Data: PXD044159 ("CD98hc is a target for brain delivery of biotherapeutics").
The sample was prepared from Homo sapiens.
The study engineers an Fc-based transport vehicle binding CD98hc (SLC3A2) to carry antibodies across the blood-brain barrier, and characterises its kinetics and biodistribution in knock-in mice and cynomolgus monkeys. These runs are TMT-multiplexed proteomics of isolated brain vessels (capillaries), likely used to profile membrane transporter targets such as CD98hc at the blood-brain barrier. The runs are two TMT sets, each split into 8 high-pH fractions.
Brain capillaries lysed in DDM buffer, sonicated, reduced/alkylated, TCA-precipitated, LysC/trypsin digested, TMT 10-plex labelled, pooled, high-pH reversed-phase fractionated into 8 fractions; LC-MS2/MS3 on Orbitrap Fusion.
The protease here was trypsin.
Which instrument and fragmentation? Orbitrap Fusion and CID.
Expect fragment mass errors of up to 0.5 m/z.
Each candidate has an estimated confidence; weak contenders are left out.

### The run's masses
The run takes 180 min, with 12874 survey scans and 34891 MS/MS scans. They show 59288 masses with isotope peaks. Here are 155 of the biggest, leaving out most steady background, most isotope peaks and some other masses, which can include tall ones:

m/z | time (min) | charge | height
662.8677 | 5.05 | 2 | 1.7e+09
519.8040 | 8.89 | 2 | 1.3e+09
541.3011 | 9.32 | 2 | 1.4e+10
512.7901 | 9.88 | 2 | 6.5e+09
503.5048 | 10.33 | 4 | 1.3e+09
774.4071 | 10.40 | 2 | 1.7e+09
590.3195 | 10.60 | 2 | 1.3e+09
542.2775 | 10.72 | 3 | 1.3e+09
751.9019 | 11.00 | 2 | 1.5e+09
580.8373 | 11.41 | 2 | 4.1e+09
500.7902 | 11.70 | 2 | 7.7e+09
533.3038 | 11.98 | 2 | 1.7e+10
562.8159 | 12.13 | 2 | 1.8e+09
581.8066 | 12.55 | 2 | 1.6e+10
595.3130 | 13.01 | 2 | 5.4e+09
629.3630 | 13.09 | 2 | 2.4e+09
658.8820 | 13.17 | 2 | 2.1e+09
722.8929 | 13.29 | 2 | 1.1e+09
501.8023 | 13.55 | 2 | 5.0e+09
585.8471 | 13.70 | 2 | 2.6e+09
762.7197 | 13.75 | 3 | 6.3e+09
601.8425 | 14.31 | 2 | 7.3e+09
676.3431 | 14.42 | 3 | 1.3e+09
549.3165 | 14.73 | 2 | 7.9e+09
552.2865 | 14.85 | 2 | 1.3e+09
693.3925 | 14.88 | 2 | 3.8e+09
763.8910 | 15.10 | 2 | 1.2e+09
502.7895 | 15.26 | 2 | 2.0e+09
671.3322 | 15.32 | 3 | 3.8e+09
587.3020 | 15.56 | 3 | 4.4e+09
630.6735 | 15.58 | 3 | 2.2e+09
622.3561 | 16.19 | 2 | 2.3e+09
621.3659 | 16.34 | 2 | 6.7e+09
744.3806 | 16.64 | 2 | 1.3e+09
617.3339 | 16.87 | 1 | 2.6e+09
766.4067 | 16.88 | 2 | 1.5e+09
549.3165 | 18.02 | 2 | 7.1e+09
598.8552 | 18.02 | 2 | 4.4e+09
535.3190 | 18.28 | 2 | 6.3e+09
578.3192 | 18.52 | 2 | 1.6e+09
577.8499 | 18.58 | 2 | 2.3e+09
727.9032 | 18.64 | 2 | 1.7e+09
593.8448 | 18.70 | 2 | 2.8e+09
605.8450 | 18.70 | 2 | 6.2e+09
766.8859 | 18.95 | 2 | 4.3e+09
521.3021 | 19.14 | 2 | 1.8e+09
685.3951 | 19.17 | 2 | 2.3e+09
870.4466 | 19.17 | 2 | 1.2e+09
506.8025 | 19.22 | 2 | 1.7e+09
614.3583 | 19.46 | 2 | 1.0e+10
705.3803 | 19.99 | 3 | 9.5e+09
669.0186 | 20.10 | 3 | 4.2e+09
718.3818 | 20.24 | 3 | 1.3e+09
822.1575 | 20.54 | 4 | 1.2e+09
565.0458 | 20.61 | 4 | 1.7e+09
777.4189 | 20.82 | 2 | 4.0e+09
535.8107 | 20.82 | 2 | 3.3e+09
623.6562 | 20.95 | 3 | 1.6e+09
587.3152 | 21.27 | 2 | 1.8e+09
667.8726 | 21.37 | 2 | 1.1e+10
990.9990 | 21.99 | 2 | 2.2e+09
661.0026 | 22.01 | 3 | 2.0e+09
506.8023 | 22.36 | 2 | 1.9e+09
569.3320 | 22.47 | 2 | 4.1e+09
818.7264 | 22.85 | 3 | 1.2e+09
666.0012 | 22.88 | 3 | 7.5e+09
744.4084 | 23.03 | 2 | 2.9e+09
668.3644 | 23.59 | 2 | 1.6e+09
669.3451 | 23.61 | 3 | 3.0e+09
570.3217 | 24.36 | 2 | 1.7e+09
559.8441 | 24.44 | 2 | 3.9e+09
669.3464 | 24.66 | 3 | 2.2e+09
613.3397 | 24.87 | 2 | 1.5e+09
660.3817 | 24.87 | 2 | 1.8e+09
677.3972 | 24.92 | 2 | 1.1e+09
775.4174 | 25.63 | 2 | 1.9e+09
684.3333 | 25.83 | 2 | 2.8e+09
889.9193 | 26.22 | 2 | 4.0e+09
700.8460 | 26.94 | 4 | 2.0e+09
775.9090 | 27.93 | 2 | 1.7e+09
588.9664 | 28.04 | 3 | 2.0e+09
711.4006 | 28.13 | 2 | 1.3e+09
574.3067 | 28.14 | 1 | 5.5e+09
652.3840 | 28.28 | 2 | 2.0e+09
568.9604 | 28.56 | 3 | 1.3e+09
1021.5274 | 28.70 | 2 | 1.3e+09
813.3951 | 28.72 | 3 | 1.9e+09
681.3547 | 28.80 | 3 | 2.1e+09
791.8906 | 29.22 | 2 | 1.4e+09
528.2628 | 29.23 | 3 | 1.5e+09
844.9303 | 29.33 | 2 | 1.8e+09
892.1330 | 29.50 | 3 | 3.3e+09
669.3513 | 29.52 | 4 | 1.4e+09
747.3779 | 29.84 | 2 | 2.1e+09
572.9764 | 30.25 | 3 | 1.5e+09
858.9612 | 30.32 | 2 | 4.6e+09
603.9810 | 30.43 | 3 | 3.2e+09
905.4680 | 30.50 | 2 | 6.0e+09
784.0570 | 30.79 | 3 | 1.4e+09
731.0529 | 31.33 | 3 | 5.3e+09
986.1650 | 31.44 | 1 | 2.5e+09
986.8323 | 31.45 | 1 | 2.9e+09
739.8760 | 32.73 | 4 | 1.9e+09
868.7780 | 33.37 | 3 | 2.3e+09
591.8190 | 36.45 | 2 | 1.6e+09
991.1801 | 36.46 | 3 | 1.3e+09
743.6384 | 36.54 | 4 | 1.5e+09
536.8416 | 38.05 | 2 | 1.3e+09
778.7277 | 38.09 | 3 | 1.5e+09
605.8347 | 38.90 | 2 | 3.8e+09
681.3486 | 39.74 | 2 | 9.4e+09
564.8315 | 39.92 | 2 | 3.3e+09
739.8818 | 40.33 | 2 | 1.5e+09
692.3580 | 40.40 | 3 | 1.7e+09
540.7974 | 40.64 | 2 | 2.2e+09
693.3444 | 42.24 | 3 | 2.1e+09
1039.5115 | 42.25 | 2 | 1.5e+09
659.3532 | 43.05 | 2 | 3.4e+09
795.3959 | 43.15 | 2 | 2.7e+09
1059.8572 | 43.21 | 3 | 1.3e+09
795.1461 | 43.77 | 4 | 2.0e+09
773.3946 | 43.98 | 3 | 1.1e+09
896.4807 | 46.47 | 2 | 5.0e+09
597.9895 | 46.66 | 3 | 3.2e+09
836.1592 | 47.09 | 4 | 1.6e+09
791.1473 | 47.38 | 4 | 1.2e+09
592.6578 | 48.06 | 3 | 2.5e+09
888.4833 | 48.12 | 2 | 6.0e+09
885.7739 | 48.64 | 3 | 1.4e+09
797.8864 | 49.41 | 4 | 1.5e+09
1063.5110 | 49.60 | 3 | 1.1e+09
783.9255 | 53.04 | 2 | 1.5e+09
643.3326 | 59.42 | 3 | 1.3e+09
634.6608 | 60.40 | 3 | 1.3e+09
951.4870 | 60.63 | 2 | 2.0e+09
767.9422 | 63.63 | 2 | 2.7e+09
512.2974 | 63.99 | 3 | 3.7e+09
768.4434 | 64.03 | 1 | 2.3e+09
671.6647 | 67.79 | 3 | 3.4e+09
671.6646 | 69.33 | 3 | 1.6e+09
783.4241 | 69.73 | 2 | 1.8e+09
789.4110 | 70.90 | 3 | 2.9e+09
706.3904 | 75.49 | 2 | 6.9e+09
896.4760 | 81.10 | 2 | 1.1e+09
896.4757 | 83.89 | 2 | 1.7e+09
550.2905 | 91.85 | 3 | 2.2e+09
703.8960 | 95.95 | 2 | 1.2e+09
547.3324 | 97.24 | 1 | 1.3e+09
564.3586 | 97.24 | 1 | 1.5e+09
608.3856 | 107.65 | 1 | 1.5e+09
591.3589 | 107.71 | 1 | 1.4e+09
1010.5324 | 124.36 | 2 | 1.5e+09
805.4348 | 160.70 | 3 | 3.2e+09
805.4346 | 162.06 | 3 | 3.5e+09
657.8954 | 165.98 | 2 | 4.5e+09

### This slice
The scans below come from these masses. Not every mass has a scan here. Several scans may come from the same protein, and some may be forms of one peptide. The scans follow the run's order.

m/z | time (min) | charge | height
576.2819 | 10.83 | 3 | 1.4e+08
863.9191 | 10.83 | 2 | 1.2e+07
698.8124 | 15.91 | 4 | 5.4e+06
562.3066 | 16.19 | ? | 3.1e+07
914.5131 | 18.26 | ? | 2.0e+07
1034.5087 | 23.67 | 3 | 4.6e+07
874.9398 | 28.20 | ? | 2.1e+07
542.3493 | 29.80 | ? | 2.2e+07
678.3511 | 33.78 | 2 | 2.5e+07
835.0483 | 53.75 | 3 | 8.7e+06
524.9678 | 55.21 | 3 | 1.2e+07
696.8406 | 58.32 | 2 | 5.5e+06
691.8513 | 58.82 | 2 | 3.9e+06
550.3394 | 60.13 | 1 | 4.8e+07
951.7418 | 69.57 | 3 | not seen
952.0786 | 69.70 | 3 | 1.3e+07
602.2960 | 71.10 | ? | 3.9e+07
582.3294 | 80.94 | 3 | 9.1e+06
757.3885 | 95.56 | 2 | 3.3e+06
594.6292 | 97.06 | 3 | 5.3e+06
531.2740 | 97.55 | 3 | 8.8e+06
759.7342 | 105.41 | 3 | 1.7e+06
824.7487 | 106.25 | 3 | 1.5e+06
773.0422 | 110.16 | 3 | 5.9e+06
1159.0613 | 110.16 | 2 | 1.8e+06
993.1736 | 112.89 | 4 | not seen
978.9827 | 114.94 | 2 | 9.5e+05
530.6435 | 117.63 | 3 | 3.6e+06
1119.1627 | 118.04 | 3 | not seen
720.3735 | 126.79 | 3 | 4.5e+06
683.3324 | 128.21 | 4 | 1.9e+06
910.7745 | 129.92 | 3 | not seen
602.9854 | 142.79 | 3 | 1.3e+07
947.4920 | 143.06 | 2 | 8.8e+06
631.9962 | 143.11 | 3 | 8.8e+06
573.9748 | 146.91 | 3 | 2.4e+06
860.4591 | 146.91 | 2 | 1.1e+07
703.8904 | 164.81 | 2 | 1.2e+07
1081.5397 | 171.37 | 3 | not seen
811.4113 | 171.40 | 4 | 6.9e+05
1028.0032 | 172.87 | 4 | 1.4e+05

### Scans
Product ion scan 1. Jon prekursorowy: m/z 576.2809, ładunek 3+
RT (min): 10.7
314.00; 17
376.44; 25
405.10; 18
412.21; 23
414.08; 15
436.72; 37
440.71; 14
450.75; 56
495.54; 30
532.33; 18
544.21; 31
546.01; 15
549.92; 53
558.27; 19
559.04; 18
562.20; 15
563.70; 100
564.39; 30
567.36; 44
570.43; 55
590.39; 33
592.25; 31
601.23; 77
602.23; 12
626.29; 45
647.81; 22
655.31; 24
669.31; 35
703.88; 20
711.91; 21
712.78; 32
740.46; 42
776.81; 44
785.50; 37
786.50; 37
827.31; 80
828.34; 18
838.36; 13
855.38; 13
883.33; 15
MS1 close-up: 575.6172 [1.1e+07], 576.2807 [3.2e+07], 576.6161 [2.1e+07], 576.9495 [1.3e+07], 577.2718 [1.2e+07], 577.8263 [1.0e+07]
Putative peptide: [TMT6plex]-RPC[Carbamidomethyl]PC[Carbamidomethyl]PEGPGSQR
Confidence: secure, 99%
Interpreted peaks: 414.08 -> y8(2+) | 450.75 -> b5(2+) | 544.21 -> y5 | 563.70 -> b7(2+) | 570.43 -> prec-H2O(3+) | 592.25 -> b8(2+) | 601.23 -> y6 | 602.23 -> y6 M+1 | 669.31 -> b10(2+) | 703.88 -> b11-H2O(2+) | 712.78 -> b11(2+) | 740.46 -> b4 | 776.81 -> b12(2+) | 827.31 -> y8 | 828.34 -> y8 M+1 | 883.33 -> b5-NH3

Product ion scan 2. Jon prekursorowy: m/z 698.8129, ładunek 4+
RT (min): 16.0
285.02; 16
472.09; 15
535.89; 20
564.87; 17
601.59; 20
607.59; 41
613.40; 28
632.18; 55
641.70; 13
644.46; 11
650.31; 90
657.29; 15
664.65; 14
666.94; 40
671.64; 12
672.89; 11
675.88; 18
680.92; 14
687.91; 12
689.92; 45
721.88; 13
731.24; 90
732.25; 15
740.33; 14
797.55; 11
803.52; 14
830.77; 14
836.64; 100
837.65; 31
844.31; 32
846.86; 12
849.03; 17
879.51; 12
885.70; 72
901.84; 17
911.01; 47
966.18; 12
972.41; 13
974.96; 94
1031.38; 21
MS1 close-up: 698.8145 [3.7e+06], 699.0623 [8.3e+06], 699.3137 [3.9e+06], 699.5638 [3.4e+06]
Putative peptide: [TMT6plex]-HFATSC[Carbamidomethyl]HQDEYSQQIVC[Carbamidomethyl]HC[Carbamidomethyl]R
Confidence: secure, 99%
Interpreted peaks: 472.09 -> y3 | 535.89 -> b7(2+) or b11(3+) | 607.59 -> b13(3+) | 632.18 -> y4 | 650.31 -> b14(3+) | 657.29 -> b9(2+) | 675.88 -> y10(2+) | 721.88 -> b10(2+) | 731.24 -> y5 | 732.25 -> y5 M+1 | 740.33 -> y11(2+) | 803.52 -> b11(2+) | 844.31 -> y6 | 846.86 -> b12(2+) | 901.84 -> b13-H2O(2+) | 911.01 -> b13(2+) | 972.41 -> y7 | 974.96 -> b14(2+) | 1031.38 -> b15(2+)

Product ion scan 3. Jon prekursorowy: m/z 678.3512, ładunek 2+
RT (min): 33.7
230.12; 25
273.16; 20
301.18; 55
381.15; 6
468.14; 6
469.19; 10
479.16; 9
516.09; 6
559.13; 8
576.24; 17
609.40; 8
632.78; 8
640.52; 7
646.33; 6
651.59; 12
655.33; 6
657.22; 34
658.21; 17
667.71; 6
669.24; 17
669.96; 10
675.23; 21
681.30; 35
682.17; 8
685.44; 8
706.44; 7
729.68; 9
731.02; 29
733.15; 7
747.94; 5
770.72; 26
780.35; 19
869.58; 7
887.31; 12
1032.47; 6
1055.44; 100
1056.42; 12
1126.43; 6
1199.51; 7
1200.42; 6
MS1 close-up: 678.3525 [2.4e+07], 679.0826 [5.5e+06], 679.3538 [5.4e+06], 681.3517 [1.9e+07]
Putative peptide: [TMT6plex]-APAPDVPGC[Carbamidomethyl]SR
Confidence: secure, 99%
Interpreted peaks: 273.16 -> a1 | 301.18 -> b1 | 381.15 -> b2-NH3 | 469.19 -> b3 | 479.16 -> y4 | 559.13 -> y5-NH3 | 576.24 -> y5 | 657.22 -> y6-H2O | 669.24 -> prec-H2O(2+) | 675.23 -> y6 | 681.30 -> b5 | 682.17 -> b5 M+1 | 780.35 -> b6 | 887.31 -> y8 | 1055.44 -> y10 | 1056.42 -> y10 M+1

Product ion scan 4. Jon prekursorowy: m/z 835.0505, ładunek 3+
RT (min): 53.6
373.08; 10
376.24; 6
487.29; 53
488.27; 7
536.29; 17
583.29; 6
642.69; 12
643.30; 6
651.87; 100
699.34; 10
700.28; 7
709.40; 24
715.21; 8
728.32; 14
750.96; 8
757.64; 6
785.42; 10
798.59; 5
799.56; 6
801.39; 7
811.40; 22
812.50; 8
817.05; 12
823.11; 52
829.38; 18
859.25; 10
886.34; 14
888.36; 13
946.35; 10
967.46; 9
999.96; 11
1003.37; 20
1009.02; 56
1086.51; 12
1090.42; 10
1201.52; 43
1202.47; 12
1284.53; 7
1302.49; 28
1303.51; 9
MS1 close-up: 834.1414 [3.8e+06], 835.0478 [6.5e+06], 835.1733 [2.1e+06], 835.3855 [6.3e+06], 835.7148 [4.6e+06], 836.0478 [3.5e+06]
Putative peptide: [TMT6plex]-GTVPGSTPC[Carbamidomethyl]DPN[Deamidated]SGSC[Carbamidomethyl]YC[Carbamidomethyl]K[TMT6plex]
Confidence: probable, 95%
Interpreted peaks: 376.24 -> y1 | 487.29 -> b3 | 488.27 -> b3 M+1 | 536.29 -> y2 | 642.69 -> y9-H2O(2+) | 651.87 -> y9(2+) | 699.34 -> y3 | 709.40 -> y10(2+) | 728.32 -> b6 | 750.96 -> b13(2+) | 801.39 -> a7 | 811.40 -> b7-H2O | 812.50 -> b7-H2O M+1 | 823.11 -> b15(2+) | 829.38 -> b7 | 859.25 -> y4 | 888.36 -> y13(2+) | 946.35 -> y5 | 999.96 -> y16-H2O(2+) | 1003.37 -> y6 | 1009.02 -> y16(2+) | 1086.51 -> b9 | 1090.42 -> y7 | 1201.52 -> b10 | 1202.47 -> b10 M+1 | 1284.53 -> y9-H2O | 1302.49 -> y9 | 1303.51 -> y9 M+1

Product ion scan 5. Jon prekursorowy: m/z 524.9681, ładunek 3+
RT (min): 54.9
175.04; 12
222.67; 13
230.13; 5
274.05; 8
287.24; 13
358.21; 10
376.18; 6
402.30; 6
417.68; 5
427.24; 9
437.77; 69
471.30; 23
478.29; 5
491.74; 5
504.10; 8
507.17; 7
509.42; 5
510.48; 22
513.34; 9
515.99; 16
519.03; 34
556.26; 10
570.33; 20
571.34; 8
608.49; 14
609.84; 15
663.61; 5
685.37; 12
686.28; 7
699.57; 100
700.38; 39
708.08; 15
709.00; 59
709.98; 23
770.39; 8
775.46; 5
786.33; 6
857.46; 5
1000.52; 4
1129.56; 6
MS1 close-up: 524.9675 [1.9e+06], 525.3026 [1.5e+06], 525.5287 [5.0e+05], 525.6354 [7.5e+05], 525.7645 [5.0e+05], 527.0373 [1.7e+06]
Putative peptide: [TMT6plex]-QLVEATEELRR
Confidence: secure, 99%
Interpreted peaks: 175.04 -> y1 | 222.67 -> y3(2+) | 287.24 -> y4(2+) | 358.21 -> b1 | 402.30 -> y6(2+) | 427.24 -> y3-NH3 or b6-H2O(2+) | 437.77 -> y7(2+) | 471.30 -> b2 | 491.74 -> b7-H2O(2+) | 519.03 -> prec-H2O(3+) | 556.26 -> y4-NH3 or b8-H2O(2+) | 570.33 -> b3 | 571.34 -> b3 M+1 | 608.49 -> y10(2+) | 685.37 -> y5-NH3 | 699.57 -> b10(2+) or b4 | 770.39 -> b5 | 786.33 -> y6-NH3 | 857.46 -> y7-NH3 | 1000.52 -> b7 | 1129.56 -> b8

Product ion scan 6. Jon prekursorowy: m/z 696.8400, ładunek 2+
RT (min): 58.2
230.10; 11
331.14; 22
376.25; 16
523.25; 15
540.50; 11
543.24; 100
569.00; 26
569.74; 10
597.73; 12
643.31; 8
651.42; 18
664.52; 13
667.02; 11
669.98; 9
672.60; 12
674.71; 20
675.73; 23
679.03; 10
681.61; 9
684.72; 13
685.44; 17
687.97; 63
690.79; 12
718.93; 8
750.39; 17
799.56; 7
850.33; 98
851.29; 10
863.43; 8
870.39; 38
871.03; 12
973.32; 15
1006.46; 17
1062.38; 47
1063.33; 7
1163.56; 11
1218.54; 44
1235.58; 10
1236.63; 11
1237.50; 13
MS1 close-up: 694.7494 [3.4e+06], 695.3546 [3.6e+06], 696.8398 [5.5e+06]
Putative peptide: [TMT6plex]-TPDWYNPDR
Confidence: probable, 95%
Interpreted peaks: 331.14 -> b1 | 543.24 -> b3 | 687.97 -> prec-H2O(2+) | 850.33 -> y6 | 851.29 -> y6 M+1 | 1006.46 -> b6 | 1062.38 -> y8 | 1063.33 -> y8 M+1 | 1218.54 -> b8

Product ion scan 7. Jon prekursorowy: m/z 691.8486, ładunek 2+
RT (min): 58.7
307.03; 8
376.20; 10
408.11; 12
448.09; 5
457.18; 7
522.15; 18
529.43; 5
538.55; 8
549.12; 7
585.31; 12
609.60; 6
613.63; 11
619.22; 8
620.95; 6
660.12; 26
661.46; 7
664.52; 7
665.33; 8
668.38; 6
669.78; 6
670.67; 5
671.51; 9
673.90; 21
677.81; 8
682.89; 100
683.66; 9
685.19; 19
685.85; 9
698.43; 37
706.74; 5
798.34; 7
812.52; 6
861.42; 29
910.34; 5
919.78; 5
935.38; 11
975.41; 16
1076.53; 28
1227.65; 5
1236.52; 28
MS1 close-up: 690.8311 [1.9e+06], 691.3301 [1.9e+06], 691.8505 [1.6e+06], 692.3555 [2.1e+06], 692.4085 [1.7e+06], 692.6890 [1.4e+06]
Putative peptide: [TMT6plex]-QVQIYNTC[Carbamidomethyl]Q
Confidence: secure, 99%
Interpreted peaks: 307.03 -> y2 | 408.11 -> y3 | 457.18 -> b2 | 522.15 -> y4 | 585.31 -> b3 | 682.89 -> prec-H2O(2+) | 685.19 -> y5 | 698.43 -> b4 | 798.34 -> y6 | 861.42 -> b5 | 975.41 -> b6 | 1076.53 -> b7 | 1236.52 -> b8

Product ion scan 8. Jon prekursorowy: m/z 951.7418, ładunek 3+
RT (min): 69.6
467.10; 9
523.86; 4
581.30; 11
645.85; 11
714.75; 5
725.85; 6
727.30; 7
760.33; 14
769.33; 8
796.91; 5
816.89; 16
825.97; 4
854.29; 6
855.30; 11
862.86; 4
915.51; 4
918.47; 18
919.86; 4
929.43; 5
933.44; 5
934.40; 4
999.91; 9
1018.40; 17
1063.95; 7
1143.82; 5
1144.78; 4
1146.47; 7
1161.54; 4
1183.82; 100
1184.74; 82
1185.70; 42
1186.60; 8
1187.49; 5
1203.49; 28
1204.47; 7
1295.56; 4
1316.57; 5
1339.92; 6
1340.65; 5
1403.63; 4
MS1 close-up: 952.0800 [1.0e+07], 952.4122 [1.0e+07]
Putative peptide: [TMT6plex]-YQC[Carbamidomethyl]HDIDEC[Carbamidomethyl]SLGQYQC[Carbamidomethyl]SSFAR
Confidence: secure, 99%
Interpreted peaks: 467.10 -> b5(2+) | 523.86 -> b6(2+) | 581.30 -> b7(2+) | 645.85 -> b8(2+) | 725.85 -> b9(2+) | 727.30 -> y6 | 760.33 -> b10-H2O(2+) | 769.33 -> b10(2+) | 816.89 -> b11-H2O(2+) | 825.97 -> b11(2+) | 854.29 -> b12(2+) | 855.30 -> y7 | 918.47 -> b13(2+) | 933.44 -> b5 | 934.40 -> b5 M+1 | 999.91 -> b14(2+) | 1018.40 -> y8 | 1063.95 -> b15(2+) | 1146.47 -> y9 | 1161.54 -> b7 | 1203.49 -> y10 | 1204.47 -> y10 M+1 | 1295.56 -> b19-H2O(2+) | 1316.57 -> y11 | 1403.63 -> y12

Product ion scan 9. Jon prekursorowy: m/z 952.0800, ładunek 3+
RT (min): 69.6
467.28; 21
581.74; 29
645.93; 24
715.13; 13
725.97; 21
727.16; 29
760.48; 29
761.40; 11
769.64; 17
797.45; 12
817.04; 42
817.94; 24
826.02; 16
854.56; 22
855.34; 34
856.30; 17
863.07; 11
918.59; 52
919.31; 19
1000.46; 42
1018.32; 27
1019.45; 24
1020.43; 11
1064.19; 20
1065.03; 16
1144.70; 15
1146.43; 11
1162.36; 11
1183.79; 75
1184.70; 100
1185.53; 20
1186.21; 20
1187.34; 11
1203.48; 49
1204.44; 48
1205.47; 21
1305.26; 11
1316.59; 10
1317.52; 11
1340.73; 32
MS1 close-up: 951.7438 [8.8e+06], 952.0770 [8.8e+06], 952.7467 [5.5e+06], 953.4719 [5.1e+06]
Putative peptide: [TMT6plex]-YQC[Carbamidomethyl]HDIDEC[Carbamidomethyl]SLGQYQC[Carbamidomethyl]SSFAR with an M+1 precursor
Confidence: probable, 85%
Interpreted peaks: 467.28 -> b5(2+) | 645.93 -> b8(2+) | 725.97 -> b9(2+) | 727.16 -> y6 | 760.48 -> b10-H2O(2+) | 769.64 -> b10(2+) | 817.04 -> b11-H2O(2+) | 826.02 -> b11(2+) | 854.56 -> b12(2+) | 855.34 -> y7 | 856.30 -> y7 M+1 | 918.59 -> b13(2+) | 1018.32 -> y8 or y17(2+) | 1064.19 -> b15(2+) | 1146.43 -> y9 | 1203.48 -> y10 | 1316.59 -> y11

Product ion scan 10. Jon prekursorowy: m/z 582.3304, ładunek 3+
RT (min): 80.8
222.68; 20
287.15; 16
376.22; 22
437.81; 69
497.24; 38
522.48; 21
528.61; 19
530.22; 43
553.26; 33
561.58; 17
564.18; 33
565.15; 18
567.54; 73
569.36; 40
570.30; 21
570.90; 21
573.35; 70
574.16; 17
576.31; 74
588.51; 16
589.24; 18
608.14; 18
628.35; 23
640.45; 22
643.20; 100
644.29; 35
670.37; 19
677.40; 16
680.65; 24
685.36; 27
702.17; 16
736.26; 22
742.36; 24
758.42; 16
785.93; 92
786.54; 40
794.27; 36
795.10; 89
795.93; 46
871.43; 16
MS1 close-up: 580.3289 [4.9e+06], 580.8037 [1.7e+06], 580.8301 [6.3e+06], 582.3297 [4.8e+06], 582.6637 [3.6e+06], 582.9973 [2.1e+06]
Relative to scan 5, the neutral mass is about 172.09 Da heavier. The peaks in common include scan 5's y3(2+), y4(2+), y7(2+) and y10(2+). Moved by the same mass: scan 5's b1 to 530.22 (b3 here), b2 to 643.20 (b4 here), b3 to 742.36 (b5 here).
Putative peptide: [TMT6plex]-TAQLVEATEELRR
Confidence: secure, 99%
Interpreted peaks: 222.68 -> y3(2+) | 287.15 -> y4(2+) | 437.81 -> y7(2+) | 522.48 -> b8(2+) | 530.22 -> b3 | 573.35 -> y4 | 574.16 -> y4 M+1 | 576.31 -> prec-H2O(3+) | 608.14 -> y10(2+) | 643.20 -> b4 | 644.29 -> b4 M+1 | 685.36 -> y5-NH3 | 702.17 -> y5 | 742.36 -> b5 | 785.93 -> b12(2+) | 871.43 -> b6

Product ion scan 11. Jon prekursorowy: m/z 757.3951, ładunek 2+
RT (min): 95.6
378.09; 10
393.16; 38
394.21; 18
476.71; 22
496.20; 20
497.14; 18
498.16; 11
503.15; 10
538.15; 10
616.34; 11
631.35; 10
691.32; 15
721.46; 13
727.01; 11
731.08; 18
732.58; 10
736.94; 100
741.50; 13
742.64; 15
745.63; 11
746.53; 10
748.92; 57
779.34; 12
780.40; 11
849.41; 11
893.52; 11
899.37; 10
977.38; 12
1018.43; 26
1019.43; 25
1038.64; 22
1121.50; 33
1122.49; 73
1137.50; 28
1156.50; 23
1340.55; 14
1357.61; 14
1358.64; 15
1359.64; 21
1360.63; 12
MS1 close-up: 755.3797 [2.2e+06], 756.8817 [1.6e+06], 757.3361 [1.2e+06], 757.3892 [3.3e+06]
Putative peptide: [TMT6plex]-EGSIYLNDFAR
Confidence: probable, 90%
Interpreted peaks: 393.16 -> y3 | 503.15 -> b3 | 616.34 -> b4 | 779.34 -> b5 | 1121.50 -> b8 | 1137.50 -> y10-H2O

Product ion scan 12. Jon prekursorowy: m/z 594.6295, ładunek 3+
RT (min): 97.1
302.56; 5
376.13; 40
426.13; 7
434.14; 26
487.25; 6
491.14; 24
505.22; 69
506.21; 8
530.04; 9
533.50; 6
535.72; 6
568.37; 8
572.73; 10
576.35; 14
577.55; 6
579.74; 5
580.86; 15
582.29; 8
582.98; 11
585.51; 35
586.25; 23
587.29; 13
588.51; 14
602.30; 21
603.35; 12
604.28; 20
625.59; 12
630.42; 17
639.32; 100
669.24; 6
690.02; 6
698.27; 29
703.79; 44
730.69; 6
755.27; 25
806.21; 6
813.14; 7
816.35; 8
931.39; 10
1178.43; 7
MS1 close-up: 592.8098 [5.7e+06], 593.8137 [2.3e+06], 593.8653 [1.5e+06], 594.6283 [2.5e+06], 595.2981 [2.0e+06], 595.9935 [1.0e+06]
Putative peptide: HAALEFFDSC[Carbamidomethyl]VEK[TMT6plex]
Confidence: secure, 99%
Interpreted peaks: 302.56 -> y3(2+) | 376.13 -> y1 | 426.13 -> y5(2+) | 487.25 -> y2-H2O | 505.22 -> y2 | 506.21 -> y2 M+1 | 580.86 -> b10-H2O(2+) | 586.25 -> y3-H2O | 588.51 -> prec-H2O(3+) | 604.28 -> y3 | 630.42 -> b11-H2O(2+) | 639.32 -> b11(2+) | 669.24 -> b6 | 703.79 -> b12(2+) | 816.35 -> b7 | 931.39 -> b8 | 1178.43 -> b10

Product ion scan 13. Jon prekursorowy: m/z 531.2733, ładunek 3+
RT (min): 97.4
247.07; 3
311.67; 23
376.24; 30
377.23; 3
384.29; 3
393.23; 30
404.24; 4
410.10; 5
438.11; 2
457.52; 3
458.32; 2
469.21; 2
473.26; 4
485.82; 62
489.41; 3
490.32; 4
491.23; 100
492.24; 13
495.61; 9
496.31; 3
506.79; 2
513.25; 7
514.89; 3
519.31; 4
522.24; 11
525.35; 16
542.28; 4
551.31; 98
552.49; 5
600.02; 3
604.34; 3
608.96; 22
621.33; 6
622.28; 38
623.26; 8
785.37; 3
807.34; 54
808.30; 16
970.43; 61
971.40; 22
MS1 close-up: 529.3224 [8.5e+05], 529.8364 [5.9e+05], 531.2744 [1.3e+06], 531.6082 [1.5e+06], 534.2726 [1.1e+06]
Putative peptide: [TMT6plex]-IDYGEYMDK[TMT6plex]
Confidence: secure, 99%
Interpreted peaks: 311.67 -> y3(2+) | 376.24 -> y1 | 377.23 -> y1 M+1 | 384.29 -> y4-H2O(2+) | 393.23 -> y4(2+) | 404.24 -> b5(2+) | 473.26 -> y2-H2O | 485.82 -> b6(2+) | 491.23 -> y2 | 492.24 -> y2 M+1 | 525.35 -> prec-H2O(3+) | 542.28 -> b7-H2O(2+) | 551.31 -> b7(2+) | 608.96 -> b8(2+) | 621.33 -> b3 | 622.28 -> y3 | 623.26 -> y3 M+1 | 785.37 -> y4 | 807.34 -> b5 | 808.30 -> b5 M+1 | 970.43 -> b6

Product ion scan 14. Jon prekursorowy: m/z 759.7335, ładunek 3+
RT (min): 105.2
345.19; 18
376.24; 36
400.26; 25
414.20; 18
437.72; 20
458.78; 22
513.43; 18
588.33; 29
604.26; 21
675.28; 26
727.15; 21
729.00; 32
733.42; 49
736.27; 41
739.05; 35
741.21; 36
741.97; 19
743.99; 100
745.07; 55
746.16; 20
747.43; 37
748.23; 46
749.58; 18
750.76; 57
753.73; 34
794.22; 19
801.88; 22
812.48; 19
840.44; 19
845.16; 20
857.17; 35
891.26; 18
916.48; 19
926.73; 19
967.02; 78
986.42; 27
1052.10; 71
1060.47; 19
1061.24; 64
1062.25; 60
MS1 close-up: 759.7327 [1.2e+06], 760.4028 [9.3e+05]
Putative peptide: [TMT6plex]-N[Deamidated]TSAASTAQLVEATEELRR
Confidence: probable, 90%
Interpreted peaks: 345.19 -> b1 | 437.72 -> y7(2+) | 588.33 -> b10(2+) | 604.26 -> b4 | 675.28 -> b5 | 729.00 -> b13-H2O(2+) | 749.58 -> y13-H2O(2+) | 753.73 -> prec-H2O(3+) | 801.88 -> y14(2+) | 916.48 -> y17(2+) or b8-H2O | 967.02 -> y18(2+) | 986.42 -> y8-NH3 | 1052.10 -> b18(2+)

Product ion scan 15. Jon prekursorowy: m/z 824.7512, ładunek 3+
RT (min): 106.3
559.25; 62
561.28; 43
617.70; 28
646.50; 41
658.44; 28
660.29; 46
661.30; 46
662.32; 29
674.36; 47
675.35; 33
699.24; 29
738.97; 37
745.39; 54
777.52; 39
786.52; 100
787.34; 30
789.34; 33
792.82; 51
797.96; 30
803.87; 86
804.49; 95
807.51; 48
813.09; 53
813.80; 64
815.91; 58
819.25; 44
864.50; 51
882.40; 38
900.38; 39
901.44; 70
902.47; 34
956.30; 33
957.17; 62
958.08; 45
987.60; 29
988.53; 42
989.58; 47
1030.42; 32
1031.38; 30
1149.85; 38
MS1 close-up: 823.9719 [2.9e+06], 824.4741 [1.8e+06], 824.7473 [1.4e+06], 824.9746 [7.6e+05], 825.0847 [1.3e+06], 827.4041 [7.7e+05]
Putative peptide: [TMT6plex]-LTDVQDENFNANHALSGLER
Confidence: secure, 99%
Interpreted peaks: 559.25 -> b3 | 561.28 -> y5 | 658.44 -> b4 | 674.36 -> y6 | 738.97 -> b11(2+) | 745.39 -> y7 | 786.52 -> y14(2+) or b5 | 864.50 -> b13(2+) | 882.40 -> y8 | 900.38 -> b14(2+) | 901.44 -> b6 | 902.47 -> b6 M+1 | 956.30 -> b15(2+) | 1030.42 -> b7 | 1149.85 -> b19(2+)

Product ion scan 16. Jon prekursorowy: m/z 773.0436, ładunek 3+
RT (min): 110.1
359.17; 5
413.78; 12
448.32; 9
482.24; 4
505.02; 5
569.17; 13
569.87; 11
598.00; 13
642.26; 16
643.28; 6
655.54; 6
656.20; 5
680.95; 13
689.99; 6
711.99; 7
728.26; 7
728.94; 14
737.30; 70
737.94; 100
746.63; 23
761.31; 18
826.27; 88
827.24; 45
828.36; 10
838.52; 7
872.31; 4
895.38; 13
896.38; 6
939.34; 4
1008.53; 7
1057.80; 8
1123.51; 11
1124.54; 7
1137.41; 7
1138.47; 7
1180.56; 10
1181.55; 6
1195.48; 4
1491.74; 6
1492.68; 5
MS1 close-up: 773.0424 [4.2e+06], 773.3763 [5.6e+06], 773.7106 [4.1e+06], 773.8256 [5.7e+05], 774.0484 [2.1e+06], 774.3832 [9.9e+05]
Putative peptide: [TMT6plex]-EPGEPGVLDGPTLPC[Carbamidomethyl]C[Carbamidomethyl]YAR
Confidence: secure, 99%
Interpreted peaks: 359.17 -> b1 | 413.78 -> y6(2+) | 448.32 -> b7(2+) | 569.17 -> y4 | 598.00 -> y10(2+) | 642.26 -> b4 | 643.28 -> b4 M+1 | 655.54 -> y11(2+) | 680.95 -> b12-H2O(2+) | 689.99 -> b12(2+) | 711.99 -> y12(2+) | 737.30 -> b13-H2O(2+) | 746.63 -> b13(2+) | 761.31 -> y13(2+) | 826.27 -> y6 | 827.24 -> y6 M+1 | 838.52 -> y15(2+) | 895.38 -> b7 | 896.38 -> b7 M+1 | 939.34 -> y7 | 1008.53 -> b8 | 1123.51 -> b9 | 1124.54 -> b9 M+1 | 1137.41 -> y9 | 1180.56 -> b10 | 1181.55 -> b10 M+1 | 1491.74 -> b13 | 1492.68 -> b13 M+1

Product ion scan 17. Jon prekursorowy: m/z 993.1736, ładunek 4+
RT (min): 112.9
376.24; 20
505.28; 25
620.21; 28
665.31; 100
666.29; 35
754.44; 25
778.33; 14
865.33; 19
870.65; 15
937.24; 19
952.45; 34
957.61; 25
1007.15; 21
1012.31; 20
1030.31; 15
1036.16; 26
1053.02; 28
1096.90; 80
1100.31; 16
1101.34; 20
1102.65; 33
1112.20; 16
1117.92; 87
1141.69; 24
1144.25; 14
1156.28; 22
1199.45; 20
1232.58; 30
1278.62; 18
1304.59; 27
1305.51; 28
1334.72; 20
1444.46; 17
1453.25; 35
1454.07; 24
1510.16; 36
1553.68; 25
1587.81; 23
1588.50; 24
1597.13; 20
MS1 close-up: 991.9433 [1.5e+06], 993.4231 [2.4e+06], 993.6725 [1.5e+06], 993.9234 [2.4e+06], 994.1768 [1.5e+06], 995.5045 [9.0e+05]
Putative peptide: C[Carbamidomethyl]DLC[Carbamidomethyl]APGYYGFGPTGC[Carbamidomethyl]QAC[Carbamidomethyl]QC[Carbamidomethyl]SHEGALSSLC[Carbamidomethyl]EK[TMT6plex]
Confidence: probable, 90%
Interpreted peaks: 376.24 -> y1 | 505.28 -> y2 | 620.21 -> b5 | 665.31 -> y3 | 666.29 -> y3 M+1 | 778.33 -> y4 | 865.33 -> y5 | 870.65 -> y21(3+) | 937.24 -> b8 | 952.45 -> y6 | 957.61 -> y24(3+) | 1100.31 -> b9 | 1117.92 -> y28(3+) | 1232.58 -> y31(3+) | 1304.59 -> y10-H2O or b11 | 1305.51 -> y21(2+) | 1444.46 -> b26-NH3(2+) or b26-H2O(2+) | 1453.25 -> b26(2+) | 1587.81 -> b29-H2O(2+)

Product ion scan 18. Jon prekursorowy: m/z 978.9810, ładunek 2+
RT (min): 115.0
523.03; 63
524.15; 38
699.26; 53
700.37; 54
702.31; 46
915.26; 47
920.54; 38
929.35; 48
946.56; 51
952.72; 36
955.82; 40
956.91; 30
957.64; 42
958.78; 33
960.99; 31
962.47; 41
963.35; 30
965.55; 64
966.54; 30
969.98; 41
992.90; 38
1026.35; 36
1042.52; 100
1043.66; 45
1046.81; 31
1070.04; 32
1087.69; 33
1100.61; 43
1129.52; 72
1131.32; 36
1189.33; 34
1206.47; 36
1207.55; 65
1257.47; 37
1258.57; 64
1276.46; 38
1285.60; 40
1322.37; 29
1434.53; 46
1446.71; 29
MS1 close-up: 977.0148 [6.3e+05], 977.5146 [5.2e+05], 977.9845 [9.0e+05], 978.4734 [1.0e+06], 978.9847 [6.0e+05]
Putative peptide: YFEIQFSPGGEPDGGK[TMT6plex]
Confidence: favoured, 70%
Interpreted peaks: 702.31 -> y5 | 915.26 -> b7 | 969.98 -> prec-H2O(2+) | 1042.52 -> y9 | 1043.66 -> y9 M+1 | 1129.52 -> y10 | 1276.46 -> y11

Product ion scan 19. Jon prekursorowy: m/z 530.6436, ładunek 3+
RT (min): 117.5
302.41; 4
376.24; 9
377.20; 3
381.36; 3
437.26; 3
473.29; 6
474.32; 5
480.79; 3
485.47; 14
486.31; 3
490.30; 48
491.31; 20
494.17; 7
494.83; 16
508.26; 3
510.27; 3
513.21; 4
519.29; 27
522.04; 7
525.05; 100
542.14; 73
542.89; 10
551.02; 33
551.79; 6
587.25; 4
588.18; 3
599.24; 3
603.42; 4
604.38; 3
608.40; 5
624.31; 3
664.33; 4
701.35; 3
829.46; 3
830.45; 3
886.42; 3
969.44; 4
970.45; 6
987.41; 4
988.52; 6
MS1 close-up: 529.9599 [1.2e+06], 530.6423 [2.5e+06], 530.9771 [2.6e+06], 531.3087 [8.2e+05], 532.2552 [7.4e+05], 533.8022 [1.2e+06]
Putative peptide: [TMT6plex]-EEASDLLLNK[TMT6plex]
Confidence: secure, 99%
Interpreted peaks: 376.24 -> y1 | 377.20 -> y1 M+1 | 381.36 -> b5(2+) | 485.47 -> b7-H2O(2+) | 490.30 -> y2 | 491.31 -> y2 M+1 | 525.05 -> prec-H2O(3+) | 542.14 -> b8-H2O(2+) | 551.02 -> b8(2+) | 603.42 -> y3 | 829.46 -> y5 | 987.41 -> b7

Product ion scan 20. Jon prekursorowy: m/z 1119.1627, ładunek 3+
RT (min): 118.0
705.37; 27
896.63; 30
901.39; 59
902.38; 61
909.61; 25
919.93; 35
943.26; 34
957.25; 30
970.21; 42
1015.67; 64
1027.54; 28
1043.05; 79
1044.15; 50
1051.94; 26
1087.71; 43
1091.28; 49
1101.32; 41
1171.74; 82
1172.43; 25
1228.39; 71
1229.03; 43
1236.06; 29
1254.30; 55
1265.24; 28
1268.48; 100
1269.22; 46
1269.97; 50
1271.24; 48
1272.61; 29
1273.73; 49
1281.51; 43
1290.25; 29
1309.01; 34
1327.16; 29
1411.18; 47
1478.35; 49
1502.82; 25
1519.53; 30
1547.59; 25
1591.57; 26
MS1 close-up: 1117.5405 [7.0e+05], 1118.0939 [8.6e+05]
Putative peptide: [TMT6plex]-GDGSC[Carbamidomethyl]LC[Carbamidomethyl]FAGYTGPHC[Carbamidomethyl]DQELPVC[Carbamidomethyl]QELR
Confidence: probable, 90%
Interpreted peaks: 705.37 -> y5 | 901.39 -> y7 | 970.21 -> y16(2+) | 1043.05 -> b17(2+) | 1051.94 -> y17(2+) | 1171.74 -> b19(2+) | 1228.39 -> b20(2+) | 1254.30 -> b10 | 1269.22 -> y21(2+) | 1271.24 -> y10 | 1591.57 -> b26(2+)

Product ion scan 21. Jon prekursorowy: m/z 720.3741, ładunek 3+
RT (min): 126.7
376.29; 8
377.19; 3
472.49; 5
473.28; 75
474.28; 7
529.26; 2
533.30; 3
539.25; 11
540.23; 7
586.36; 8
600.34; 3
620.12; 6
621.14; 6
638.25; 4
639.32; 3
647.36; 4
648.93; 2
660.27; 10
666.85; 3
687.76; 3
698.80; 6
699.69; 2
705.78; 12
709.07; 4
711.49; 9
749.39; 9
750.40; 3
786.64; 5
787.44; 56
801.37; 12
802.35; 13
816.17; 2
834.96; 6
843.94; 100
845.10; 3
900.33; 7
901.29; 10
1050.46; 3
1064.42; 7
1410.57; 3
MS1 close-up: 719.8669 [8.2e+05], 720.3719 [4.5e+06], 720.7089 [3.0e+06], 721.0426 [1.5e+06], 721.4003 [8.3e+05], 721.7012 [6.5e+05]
Putative peptide: [TMT6plex]-EGYQ[Deamidated]GDGLTC[Carbamidomethyl]VYIPK[TMT6plex]
Confidence: favoured, 75%
Interpreted peaks: 376.29 -> y1 | 377.19 -> y1 M+1 | 473.28 -> y2 | 474.28 -> y2 M+1 | 586.36 -> y3 | 647.36 -> b10-H2O(2+) | 705.78 -> b11(2+) | 749.39 -> y4 | 750.40 -> y4 M+1 | 787.44 -> b12(2+) | 834.96 -> b13-H2O(2+) | 843.94 -> b13(2+) | 901.29 -> y14(2+) | 1050.46 -> b8 | 1410.57 -> b11

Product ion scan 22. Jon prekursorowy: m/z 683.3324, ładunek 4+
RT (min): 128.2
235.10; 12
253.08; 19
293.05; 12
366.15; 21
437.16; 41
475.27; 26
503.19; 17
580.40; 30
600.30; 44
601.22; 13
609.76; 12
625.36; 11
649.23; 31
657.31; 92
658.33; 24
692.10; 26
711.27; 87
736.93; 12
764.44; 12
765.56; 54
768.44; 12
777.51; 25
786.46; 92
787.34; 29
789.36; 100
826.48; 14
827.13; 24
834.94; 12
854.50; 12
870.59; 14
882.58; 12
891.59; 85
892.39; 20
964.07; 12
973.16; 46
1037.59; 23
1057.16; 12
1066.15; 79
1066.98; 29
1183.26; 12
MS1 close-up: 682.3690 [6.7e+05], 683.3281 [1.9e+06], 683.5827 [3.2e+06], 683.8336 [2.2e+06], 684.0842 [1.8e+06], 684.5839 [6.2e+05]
Putative peptide: no peptide assigned

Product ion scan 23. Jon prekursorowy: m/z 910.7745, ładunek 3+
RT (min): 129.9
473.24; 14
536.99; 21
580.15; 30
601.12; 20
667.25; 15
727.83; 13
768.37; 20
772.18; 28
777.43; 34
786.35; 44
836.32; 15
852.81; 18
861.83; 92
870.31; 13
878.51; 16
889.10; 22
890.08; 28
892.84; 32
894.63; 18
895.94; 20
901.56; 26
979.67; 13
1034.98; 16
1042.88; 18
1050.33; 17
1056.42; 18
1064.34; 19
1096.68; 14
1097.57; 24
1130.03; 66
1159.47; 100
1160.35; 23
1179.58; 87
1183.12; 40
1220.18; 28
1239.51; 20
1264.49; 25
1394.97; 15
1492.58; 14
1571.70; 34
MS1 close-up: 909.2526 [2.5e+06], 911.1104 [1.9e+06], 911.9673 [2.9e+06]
Putative peptide: [TMT6plex]-DGQAGQQGEQGDDGDPGPMGPAGK[TMT6plex] with an M+3 precursor
Confidence: outside chance, 35%
Other candidates: [TMT6plex]-PYQC[Carbamidomethyl]QYC[Carbamidomethyl]EYRSADSSNLK[TMT6plex] with an M+3 precursor - outside chance, 15%
Interpreted peaks under the best match: 601.12 -> b4 or y4 | 768.37 -> b6-H2O | 772.18 -> y6-NH3 | 786.35 -> b6 | 892.84 -> b16(2+) | 1064.34 -> y20(2+) or b20(2+) | 1183.12 -> y23-H2O(2+)

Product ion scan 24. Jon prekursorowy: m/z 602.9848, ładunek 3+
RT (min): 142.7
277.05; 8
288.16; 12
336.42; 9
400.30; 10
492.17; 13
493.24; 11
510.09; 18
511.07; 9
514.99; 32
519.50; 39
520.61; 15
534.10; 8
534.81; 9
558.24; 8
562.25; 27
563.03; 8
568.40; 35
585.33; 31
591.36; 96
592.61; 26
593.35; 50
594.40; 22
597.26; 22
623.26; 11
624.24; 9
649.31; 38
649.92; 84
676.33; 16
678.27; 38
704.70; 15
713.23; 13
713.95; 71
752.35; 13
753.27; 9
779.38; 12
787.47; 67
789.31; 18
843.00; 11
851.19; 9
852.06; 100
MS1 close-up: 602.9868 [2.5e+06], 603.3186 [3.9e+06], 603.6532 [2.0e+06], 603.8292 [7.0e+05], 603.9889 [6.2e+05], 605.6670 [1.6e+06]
Putative peptide: [TMT6plex]-AQELQQTGVLGAFES
Confidence: probable, 90%
Interpreted peaks: 492.17 -> y5-H2O | 510.09 -> y5 | 514.99 -> b7(2+) | 558.24 -> b3 | 597.26 -> prec-H2O(3+) | 623.26 -> y6 | 649.31 -> b10(2+) | 678.27 -> b11(2+) | 779.38 -> y8

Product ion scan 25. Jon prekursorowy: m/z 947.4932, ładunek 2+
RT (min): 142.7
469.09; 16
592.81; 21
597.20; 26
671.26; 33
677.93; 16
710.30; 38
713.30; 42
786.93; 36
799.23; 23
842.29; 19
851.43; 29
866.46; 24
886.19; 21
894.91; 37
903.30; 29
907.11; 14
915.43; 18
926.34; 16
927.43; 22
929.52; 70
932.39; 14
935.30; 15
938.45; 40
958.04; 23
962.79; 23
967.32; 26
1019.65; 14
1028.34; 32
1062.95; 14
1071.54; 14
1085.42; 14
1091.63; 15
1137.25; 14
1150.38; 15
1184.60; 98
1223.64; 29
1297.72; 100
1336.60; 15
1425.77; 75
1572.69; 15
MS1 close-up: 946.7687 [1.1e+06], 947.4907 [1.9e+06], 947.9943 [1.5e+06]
Relative to scan 24, the neutral mass is about 87.04 Da heavier. Shifted by that mass: that scan's y5 to 597.20 (y6 here), y6 to 710.30 (y7 here), y8 to 866.46 (y9 here).
Putative peptide: [TMT6plex]-AQELQQTGVLGAFESS
Confidence: secure, 99%
Interpreted peaks: 469.09 -> y4 | 597.20 -> y6 | 671.26 -> b4 | 710.30 -> y7 | 799.23 -> b5 | 866.46 -> y9 | 927.43 -> b6 | 938.45 -> prec-H2O(2+) | 967.32 -> y10 | 1028.34 -> b7 | 1085.42 -> b8 | 1184.60 -> b9 | 1223.64 -> y12 | 1297.72 -> b10 | 1336.60 -> y13 | 1425.77 -> b12 | 1572.69 -> b13

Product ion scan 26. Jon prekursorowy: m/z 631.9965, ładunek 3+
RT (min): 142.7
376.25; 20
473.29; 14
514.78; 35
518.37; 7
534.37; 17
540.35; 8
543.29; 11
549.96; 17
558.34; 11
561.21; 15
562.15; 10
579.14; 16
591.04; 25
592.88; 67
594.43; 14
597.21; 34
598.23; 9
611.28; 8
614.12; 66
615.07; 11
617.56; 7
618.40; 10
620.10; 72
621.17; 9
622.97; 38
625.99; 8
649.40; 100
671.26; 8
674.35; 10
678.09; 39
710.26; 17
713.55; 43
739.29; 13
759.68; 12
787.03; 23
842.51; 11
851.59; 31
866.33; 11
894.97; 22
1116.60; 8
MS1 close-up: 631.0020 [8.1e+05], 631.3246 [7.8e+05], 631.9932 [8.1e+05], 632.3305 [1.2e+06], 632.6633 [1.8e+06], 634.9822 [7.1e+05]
The same neutral mass as scan 25, at another charge and at about the same time. Recurring here: scan 25's b4, y6, y7 and y9.
Putative peptide: [TMT6plex]-AQELQQTGVLGAFESS
Confidence: probable, 90%
Interpreted peaks: 514.78 -> b7(2+) | 534.37 -> b8-H2O(2+) | 543.29 -> b8(2+) | 558.34 -> b3 | 579.14 -> y6-H2O | 592.88 -> b9(2+) | 597.21 -> y6 | 598.23 -> y6 M+1 | 625.99 -> prec-H2O(3+) | 649.40 -> b10(2+) | 671.26 -> b4 | 678.09 -> b11(2+) | 710.26 -> y7 | 713.55 -> b12(2+) | 787.03 -> b13(2+) | 842.51 -> b14-H2O(2+) | 851.59 -> b14(2+) | 866.33 -> y9 | 894.97 -> b15(2+)

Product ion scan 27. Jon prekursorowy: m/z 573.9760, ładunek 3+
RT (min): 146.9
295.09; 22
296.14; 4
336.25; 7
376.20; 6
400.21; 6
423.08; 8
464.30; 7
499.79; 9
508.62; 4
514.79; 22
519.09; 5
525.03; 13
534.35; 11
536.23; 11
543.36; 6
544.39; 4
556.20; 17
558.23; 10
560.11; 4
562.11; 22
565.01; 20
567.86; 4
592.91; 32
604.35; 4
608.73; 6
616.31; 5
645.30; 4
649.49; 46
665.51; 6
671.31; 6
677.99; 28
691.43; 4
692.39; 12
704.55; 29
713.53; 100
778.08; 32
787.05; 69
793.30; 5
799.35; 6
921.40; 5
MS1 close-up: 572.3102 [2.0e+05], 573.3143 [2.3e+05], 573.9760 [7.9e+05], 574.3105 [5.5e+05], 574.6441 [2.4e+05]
Against scan 24, this peptide measures about 87.03 Da lighter. The peaks in common include that scan's b3, b7(2+), b10(2+) and b11(2+). Shifted by that mass: scan 24's y5 to 423.08 (y4 here), y6 to 536.23 (y5 here), y8 to 692.39 (y7 here).
Putative peptide: [TMT6plex]-AQELQQTGVLGAFE
Confidence: probable, 90%
Interpreted peaks: 295.09 -> y2 | 423.08 -> y4 | 514.79 -> b7(2+) | 534.35 -> b8-H2O(2+) | 536.23 -> y5 | 543.36 -> b8(2+) | 558.23 -> b3 | 592.91 -> b9(2+) | 649.49 -> b10(2+) | 671.31 -> b4 | 677.99 -> b11(2+) | 692.39 -> y7 | 704.55 -> b12-H2O(2+) | 713.53 -> b12(2+) | 778.08 -> b13-H2O(2+) | 787.05 -> b13(2+) | 793.30 -> y8 | 799.35 -> b5 | 921.40 -> y9

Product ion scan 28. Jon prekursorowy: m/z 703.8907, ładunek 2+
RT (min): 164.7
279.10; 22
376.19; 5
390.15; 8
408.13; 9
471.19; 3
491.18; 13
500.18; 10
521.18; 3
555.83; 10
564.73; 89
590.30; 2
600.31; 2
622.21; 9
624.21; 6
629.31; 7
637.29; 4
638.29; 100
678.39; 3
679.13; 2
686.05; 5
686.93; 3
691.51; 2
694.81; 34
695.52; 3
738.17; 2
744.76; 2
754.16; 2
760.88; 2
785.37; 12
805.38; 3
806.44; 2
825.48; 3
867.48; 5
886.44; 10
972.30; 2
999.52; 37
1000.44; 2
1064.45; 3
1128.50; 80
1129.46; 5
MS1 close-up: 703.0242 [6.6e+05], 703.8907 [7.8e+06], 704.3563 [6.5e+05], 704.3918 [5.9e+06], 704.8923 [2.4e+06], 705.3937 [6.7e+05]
Putative peptide: [TMT6plex]-LQEGQTLEFL
Confidence: secure, 99%
Interpreted peaks: 279.10 -> y2 | 390.15 -> y3-H2O | 408.13 -> y3 | 471.19 -> b2 | 521.18 -> y4 | 600.31 -> b3 | 622.21 -> y5 | 629.31 -> a4 | 694.81 -> prec-H2O(2+) | 785.37 -> b5 | 886.44 -> b6 | 999.52 -> b7 | 1000.44 -> b7 M+1 | 1064.45 -> y9 | 1128.50 -> b8 | 1129.46 -> b8 M+1

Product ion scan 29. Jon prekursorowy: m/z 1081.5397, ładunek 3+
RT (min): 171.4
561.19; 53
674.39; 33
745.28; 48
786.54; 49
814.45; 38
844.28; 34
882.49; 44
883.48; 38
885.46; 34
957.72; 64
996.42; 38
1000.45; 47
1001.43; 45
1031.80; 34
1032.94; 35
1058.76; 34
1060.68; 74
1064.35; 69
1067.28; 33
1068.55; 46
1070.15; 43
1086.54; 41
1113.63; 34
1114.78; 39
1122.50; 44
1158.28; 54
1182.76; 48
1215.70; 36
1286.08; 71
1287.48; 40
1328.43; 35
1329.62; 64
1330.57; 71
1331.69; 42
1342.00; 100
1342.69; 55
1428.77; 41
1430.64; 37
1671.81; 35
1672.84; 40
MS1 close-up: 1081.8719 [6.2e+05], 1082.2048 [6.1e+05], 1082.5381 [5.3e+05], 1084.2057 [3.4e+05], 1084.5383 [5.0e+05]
Compared with scan 15, this peptide measures about 770.37 Da heavier. Recurring here: scan 15's y5, y6, y7 and y8. Moved by the same mass: scan 15's b3 to 1329.62 (b10 here), b4 to 1428.77 (b11 here), b6 to 1671.81 (b13 here).
Putative peptide: [TMT6plex]-LTQLEADLTDVQDENFNANHALSGLER
Confidence: secure, 99%
Interpreted peaks: 561.19 -> y5 | 674.39 -> y6 | 745.28 -> y7 | 786.54 -> y14(2+) | 814.45 -> b5 | 844.28 -> y15(2+) | 882.49 -> y8 | 885.46 -> b6 | 957.72 -> y17(2+) or b15(2+) | 996.42 -> y9 | 1000.45 -> b7 | 1031.80 -> b16(2+) | 1113.63 -> b8 | 1122.50 -> y20(2+) | 1329.62 -> b10 | 1342.00 -> b22(2+) | 1428.77 -> b11 | 1671.81 -> b13 | 1672.84 -> b13 M+1

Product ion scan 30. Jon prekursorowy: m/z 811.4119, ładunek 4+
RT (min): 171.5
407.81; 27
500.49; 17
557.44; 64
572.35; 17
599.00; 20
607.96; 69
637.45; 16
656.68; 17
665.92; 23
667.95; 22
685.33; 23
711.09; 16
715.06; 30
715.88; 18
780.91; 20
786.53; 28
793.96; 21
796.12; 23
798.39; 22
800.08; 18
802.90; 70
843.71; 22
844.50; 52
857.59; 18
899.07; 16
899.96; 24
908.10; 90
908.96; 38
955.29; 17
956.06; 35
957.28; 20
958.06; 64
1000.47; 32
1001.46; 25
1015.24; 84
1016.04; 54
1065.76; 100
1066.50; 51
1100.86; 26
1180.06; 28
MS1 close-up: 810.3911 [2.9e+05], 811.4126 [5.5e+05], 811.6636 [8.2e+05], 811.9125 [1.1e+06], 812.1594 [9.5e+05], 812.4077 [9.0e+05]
Putative peptide: [TMT6plex]-LTQLEADLTDVQDENFNANHALSGLER
Confidence: probable, 90%
Interpreted peaks: 572.35 -> b3 | 685.33 -> b4 | 786.53 -> y14(2+) or a5 | 843.71 -> y15(2+) | 857.59 -> a6 | 899.07 -> y16-H2O(2+) | 908.10 -> y16(2+) | 1000.47 -> b7 | 1001.46 -> b7 M+1 | 1015.24 -> y18(2+) | 1065.76 -> y19(2+)

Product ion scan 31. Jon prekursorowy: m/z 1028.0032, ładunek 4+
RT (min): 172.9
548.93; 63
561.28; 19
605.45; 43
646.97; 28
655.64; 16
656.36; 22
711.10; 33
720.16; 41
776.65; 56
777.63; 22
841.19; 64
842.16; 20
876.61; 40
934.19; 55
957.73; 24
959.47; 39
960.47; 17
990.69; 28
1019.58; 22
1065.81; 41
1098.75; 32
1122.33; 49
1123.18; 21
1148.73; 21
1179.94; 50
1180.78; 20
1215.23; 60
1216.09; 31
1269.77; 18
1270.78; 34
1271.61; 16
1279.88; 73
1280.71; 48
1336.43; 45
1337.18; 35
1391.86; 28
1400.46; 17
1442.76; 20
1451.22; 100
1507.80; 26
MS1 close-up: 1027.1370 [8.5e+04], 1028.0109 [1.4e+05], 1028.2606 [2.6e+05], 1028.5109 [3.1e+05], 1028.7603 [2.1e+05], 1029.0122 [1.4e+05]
Putative peptide: [TMT6plex]-EIGEATEHLTQLEADLTDVQDENFNANHALSGLER
Confidence: probable, 90%
Interpreted peaks: 548.93 -> b8(2+) | 561.28 -> y5 | 605.45 -> b9(2+) | 720.16 -> b11(2+) | 776.65 -> b12(2+) | 841.19 -> b13(2+) | 876.61 -> b14(2+) | 934.19 -> b15(2+) or y25(3+) | 957.73 -> y17(2+) | 959.47 -> b7 | 960.47 -> b7 M+1 | 990.69 -> b16(2+) | 1065.81 -> y19(2+) | 1098.75 -> b18(2+) | 1122.33 -> y20(2+) or b28(3+) | 1179.94 -> y21(2+) | 1215.23 -> y22(2+) | 1269.77 -> b21(2+) | 1279.88 -> y23(2+) | 1336.43 -> y24(2+) | 1400.46 -> y25(2+) | 1442.76 -> y13

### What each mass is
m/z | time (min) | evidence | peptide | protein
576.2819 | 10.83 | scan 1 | [TMT6plex]-RPC[Carbamidomethyl]PC[Carbamidomethyl]PEGPGSQR | LAMB2
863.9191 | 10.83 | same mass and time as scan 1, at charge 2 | [TMT6plex]-RPC[Carbamidomethyl]PC[Carbamidomethyl]PEGPGSQR | LAMB2
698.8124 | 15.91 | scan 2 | [TMT6plex]-HFATSC[Carbamidomethyl]HQDEYSQQIVC[Carbamidomethyl]HC[Carbamidomethyl]R | LAMB2
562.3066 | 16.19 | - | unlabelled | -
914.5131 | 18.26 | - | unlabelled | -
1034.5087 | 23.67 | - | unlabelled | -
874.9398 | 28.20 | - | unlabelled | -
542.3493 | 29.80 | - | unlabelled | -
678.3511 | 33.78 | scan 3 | [TMT6plex]-APAPDVPGC[Carbamidomethyl]SR | LAMB2
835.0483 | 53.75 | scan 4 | [TMT6plex]-GTVPGSTPC[Carbamidomethyl]DPN[Deamidated]SGSC[Carbamidomethyl]YC[Carbamidomethyl]K[TMT6plex] | LAMB2
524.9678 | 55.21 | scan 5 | [TMT6plex]-QLVEATEELRR | LAMB2
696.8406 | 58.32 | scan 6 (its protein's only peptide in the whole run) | [TMT6plex]-TPDWYNPDR | LY75 (rests on one peptide)
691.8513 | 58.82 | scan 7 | [TMT6plex]-QVQIYNTC[Carbamidomethyl]Q | LAMB2
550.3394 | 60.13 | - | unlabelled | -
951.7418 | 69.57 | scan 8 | [TMT6plex]-YQC[Carbamidomethyl]HDIDEC[Carbamidomethyl]SLGQYQC[Carbamidomethyl]SSFAR | NPNT
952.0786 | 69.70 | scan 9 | [TMT6plex]-YQC[Carbamidomethyl]HDIDEC[Carbamidomethyl]SLGQYQC[Carbamidomethyl]SSFAR with an M+1 precursor | NPNT
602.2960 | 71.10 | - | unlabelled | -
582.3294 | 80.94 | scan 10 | [TMT6plex]-TAQLVEATEELRR | LAMB2
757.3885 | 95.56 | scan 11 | [TMT6plex]-EGSIYLNDFAR | STAB1
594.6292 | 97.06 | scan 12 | HAALEFFDSC[Carbamidomethyl]VEK[TMT6plex] | DENND4B
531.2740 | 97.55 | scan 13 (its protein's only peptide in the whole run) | [TMT6plex]-IDYGEYMDK[TMT6plex] | SSBP1 (rests on one peptide)
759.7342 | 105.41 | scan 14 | [TMT6plex]-N[Deamidated]TSAASTAQLVEATEELRR | LAMB2
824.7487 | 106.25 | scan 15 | [TMT6plex]-LTDVQDENFNANHALSGLER | LAMB2
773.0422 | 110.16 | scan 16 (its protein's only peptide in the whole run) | [TMT6plex]-EPGEPGVLDGPTLPC[Carbamidomethyl]C[Carbamidomethyl]YAR | BSN (rests on one peptide)
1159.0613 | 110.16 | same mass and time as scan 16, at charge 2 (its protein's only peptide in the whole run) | [TMT6plex]-EPGEPGVLDGPTLPC[Carbamidomethyl]C[Carbamidomethyl]YAR | BSN (rests on one peptide)
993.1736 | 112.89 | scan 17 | C[Carbamidomethyl]DLC[Carbamidomethyl]APGYYGFGPTGC[Carbamidomethyl]QAC[Carbamidomethyl]QC[Carbamidomethyl]SHEGALSSLC[Carbamidomethyl]EK[TMT6plex] | LAMB2
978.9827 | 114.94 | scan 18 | YFEIQFSPGGEPDGGK[TMT6plex] (uncertain) | MYO1E, if the peptide is right
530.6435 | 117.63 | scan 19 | [TMT6plex]-EEASDLLLNK[TMT6plex] | MYO1E
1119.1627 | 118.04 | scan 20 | [TMT6plex]-GDGSC[Carbamidomethyl]LC[Carbamidomethyl]FAGYTGPHC[Carbamidomethyl]DQELPVC[Carbamidomethyl]QELR | STAB1
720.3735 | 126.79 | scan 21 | [TMT6plex]-EGYQ[Deamidated]GDGLTC[Carbamidomethyl]VYIPK[TMT6plex] (uncertain) | NPNT, if the peptide is right
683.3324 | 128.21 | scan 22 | unlabelled | -
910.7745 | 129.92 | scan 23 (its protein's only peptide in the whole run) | [TMT6plex]-DGQAGQQGEQGDDGDPGPMGPAGK[TMT6plex] with an M+3 precursor (only a guess) | COL27A1, if the peptide is right (rests on one peptide)
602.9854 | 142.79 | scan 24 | [TMT6plex]-AQELQQTGVLGAFES | LAMB2
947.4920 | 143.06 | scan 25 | [TMT6plex]-AQELQQTGVLGAFESS | LAMB2
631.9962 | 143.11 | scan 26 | [TMT6plex]-AQELQQTGVLGAFESS | LAMB2
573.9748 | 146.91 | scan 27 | [TMT6plex]-AQELQQTGVLGAFE | LAMB2
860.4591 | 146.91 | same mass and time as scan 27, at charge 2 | [TMT6plex]-AQELQQTGVLGAFE | LAMB2
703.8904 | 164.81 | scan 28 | [TMT6plex]-LQEGQTLEFL | LAMB2
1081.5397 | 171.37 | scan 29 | [TMT6plex]-LTQLEADLTDVQDENFNANHALSGLER | LAMB2
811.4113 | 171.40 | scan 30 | [TMT6plex]-LTQLEADLTDVQDENFNANHALSGLER | LAMB2
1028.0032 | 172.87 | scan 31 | [TMT6plex]-EIGEATEHLTQLEADLTDVQDENFNANHALSGLER | LAMB2

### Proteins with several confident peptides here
- Scans 1, 2, 3, 4, 5, 7, 10, 14, 15, 17, 24, 25, 26, 27, 28, 29, 30 and 31: 16 peptides of Laminin subunit beta-2 (LAMB2, P55268). These scans cover residues 34-44, 476-494, 602-611, 813-845, 925-957, 1215-1230, 1249-1302 and 1790-1798 of its 1798 residues.
- Scans 11 and 20: 2 peptides of Stabilin-1 (STAB1, Q9NY15). These scans cover residues 177-203 and 1678-1688 of its 2570 residues.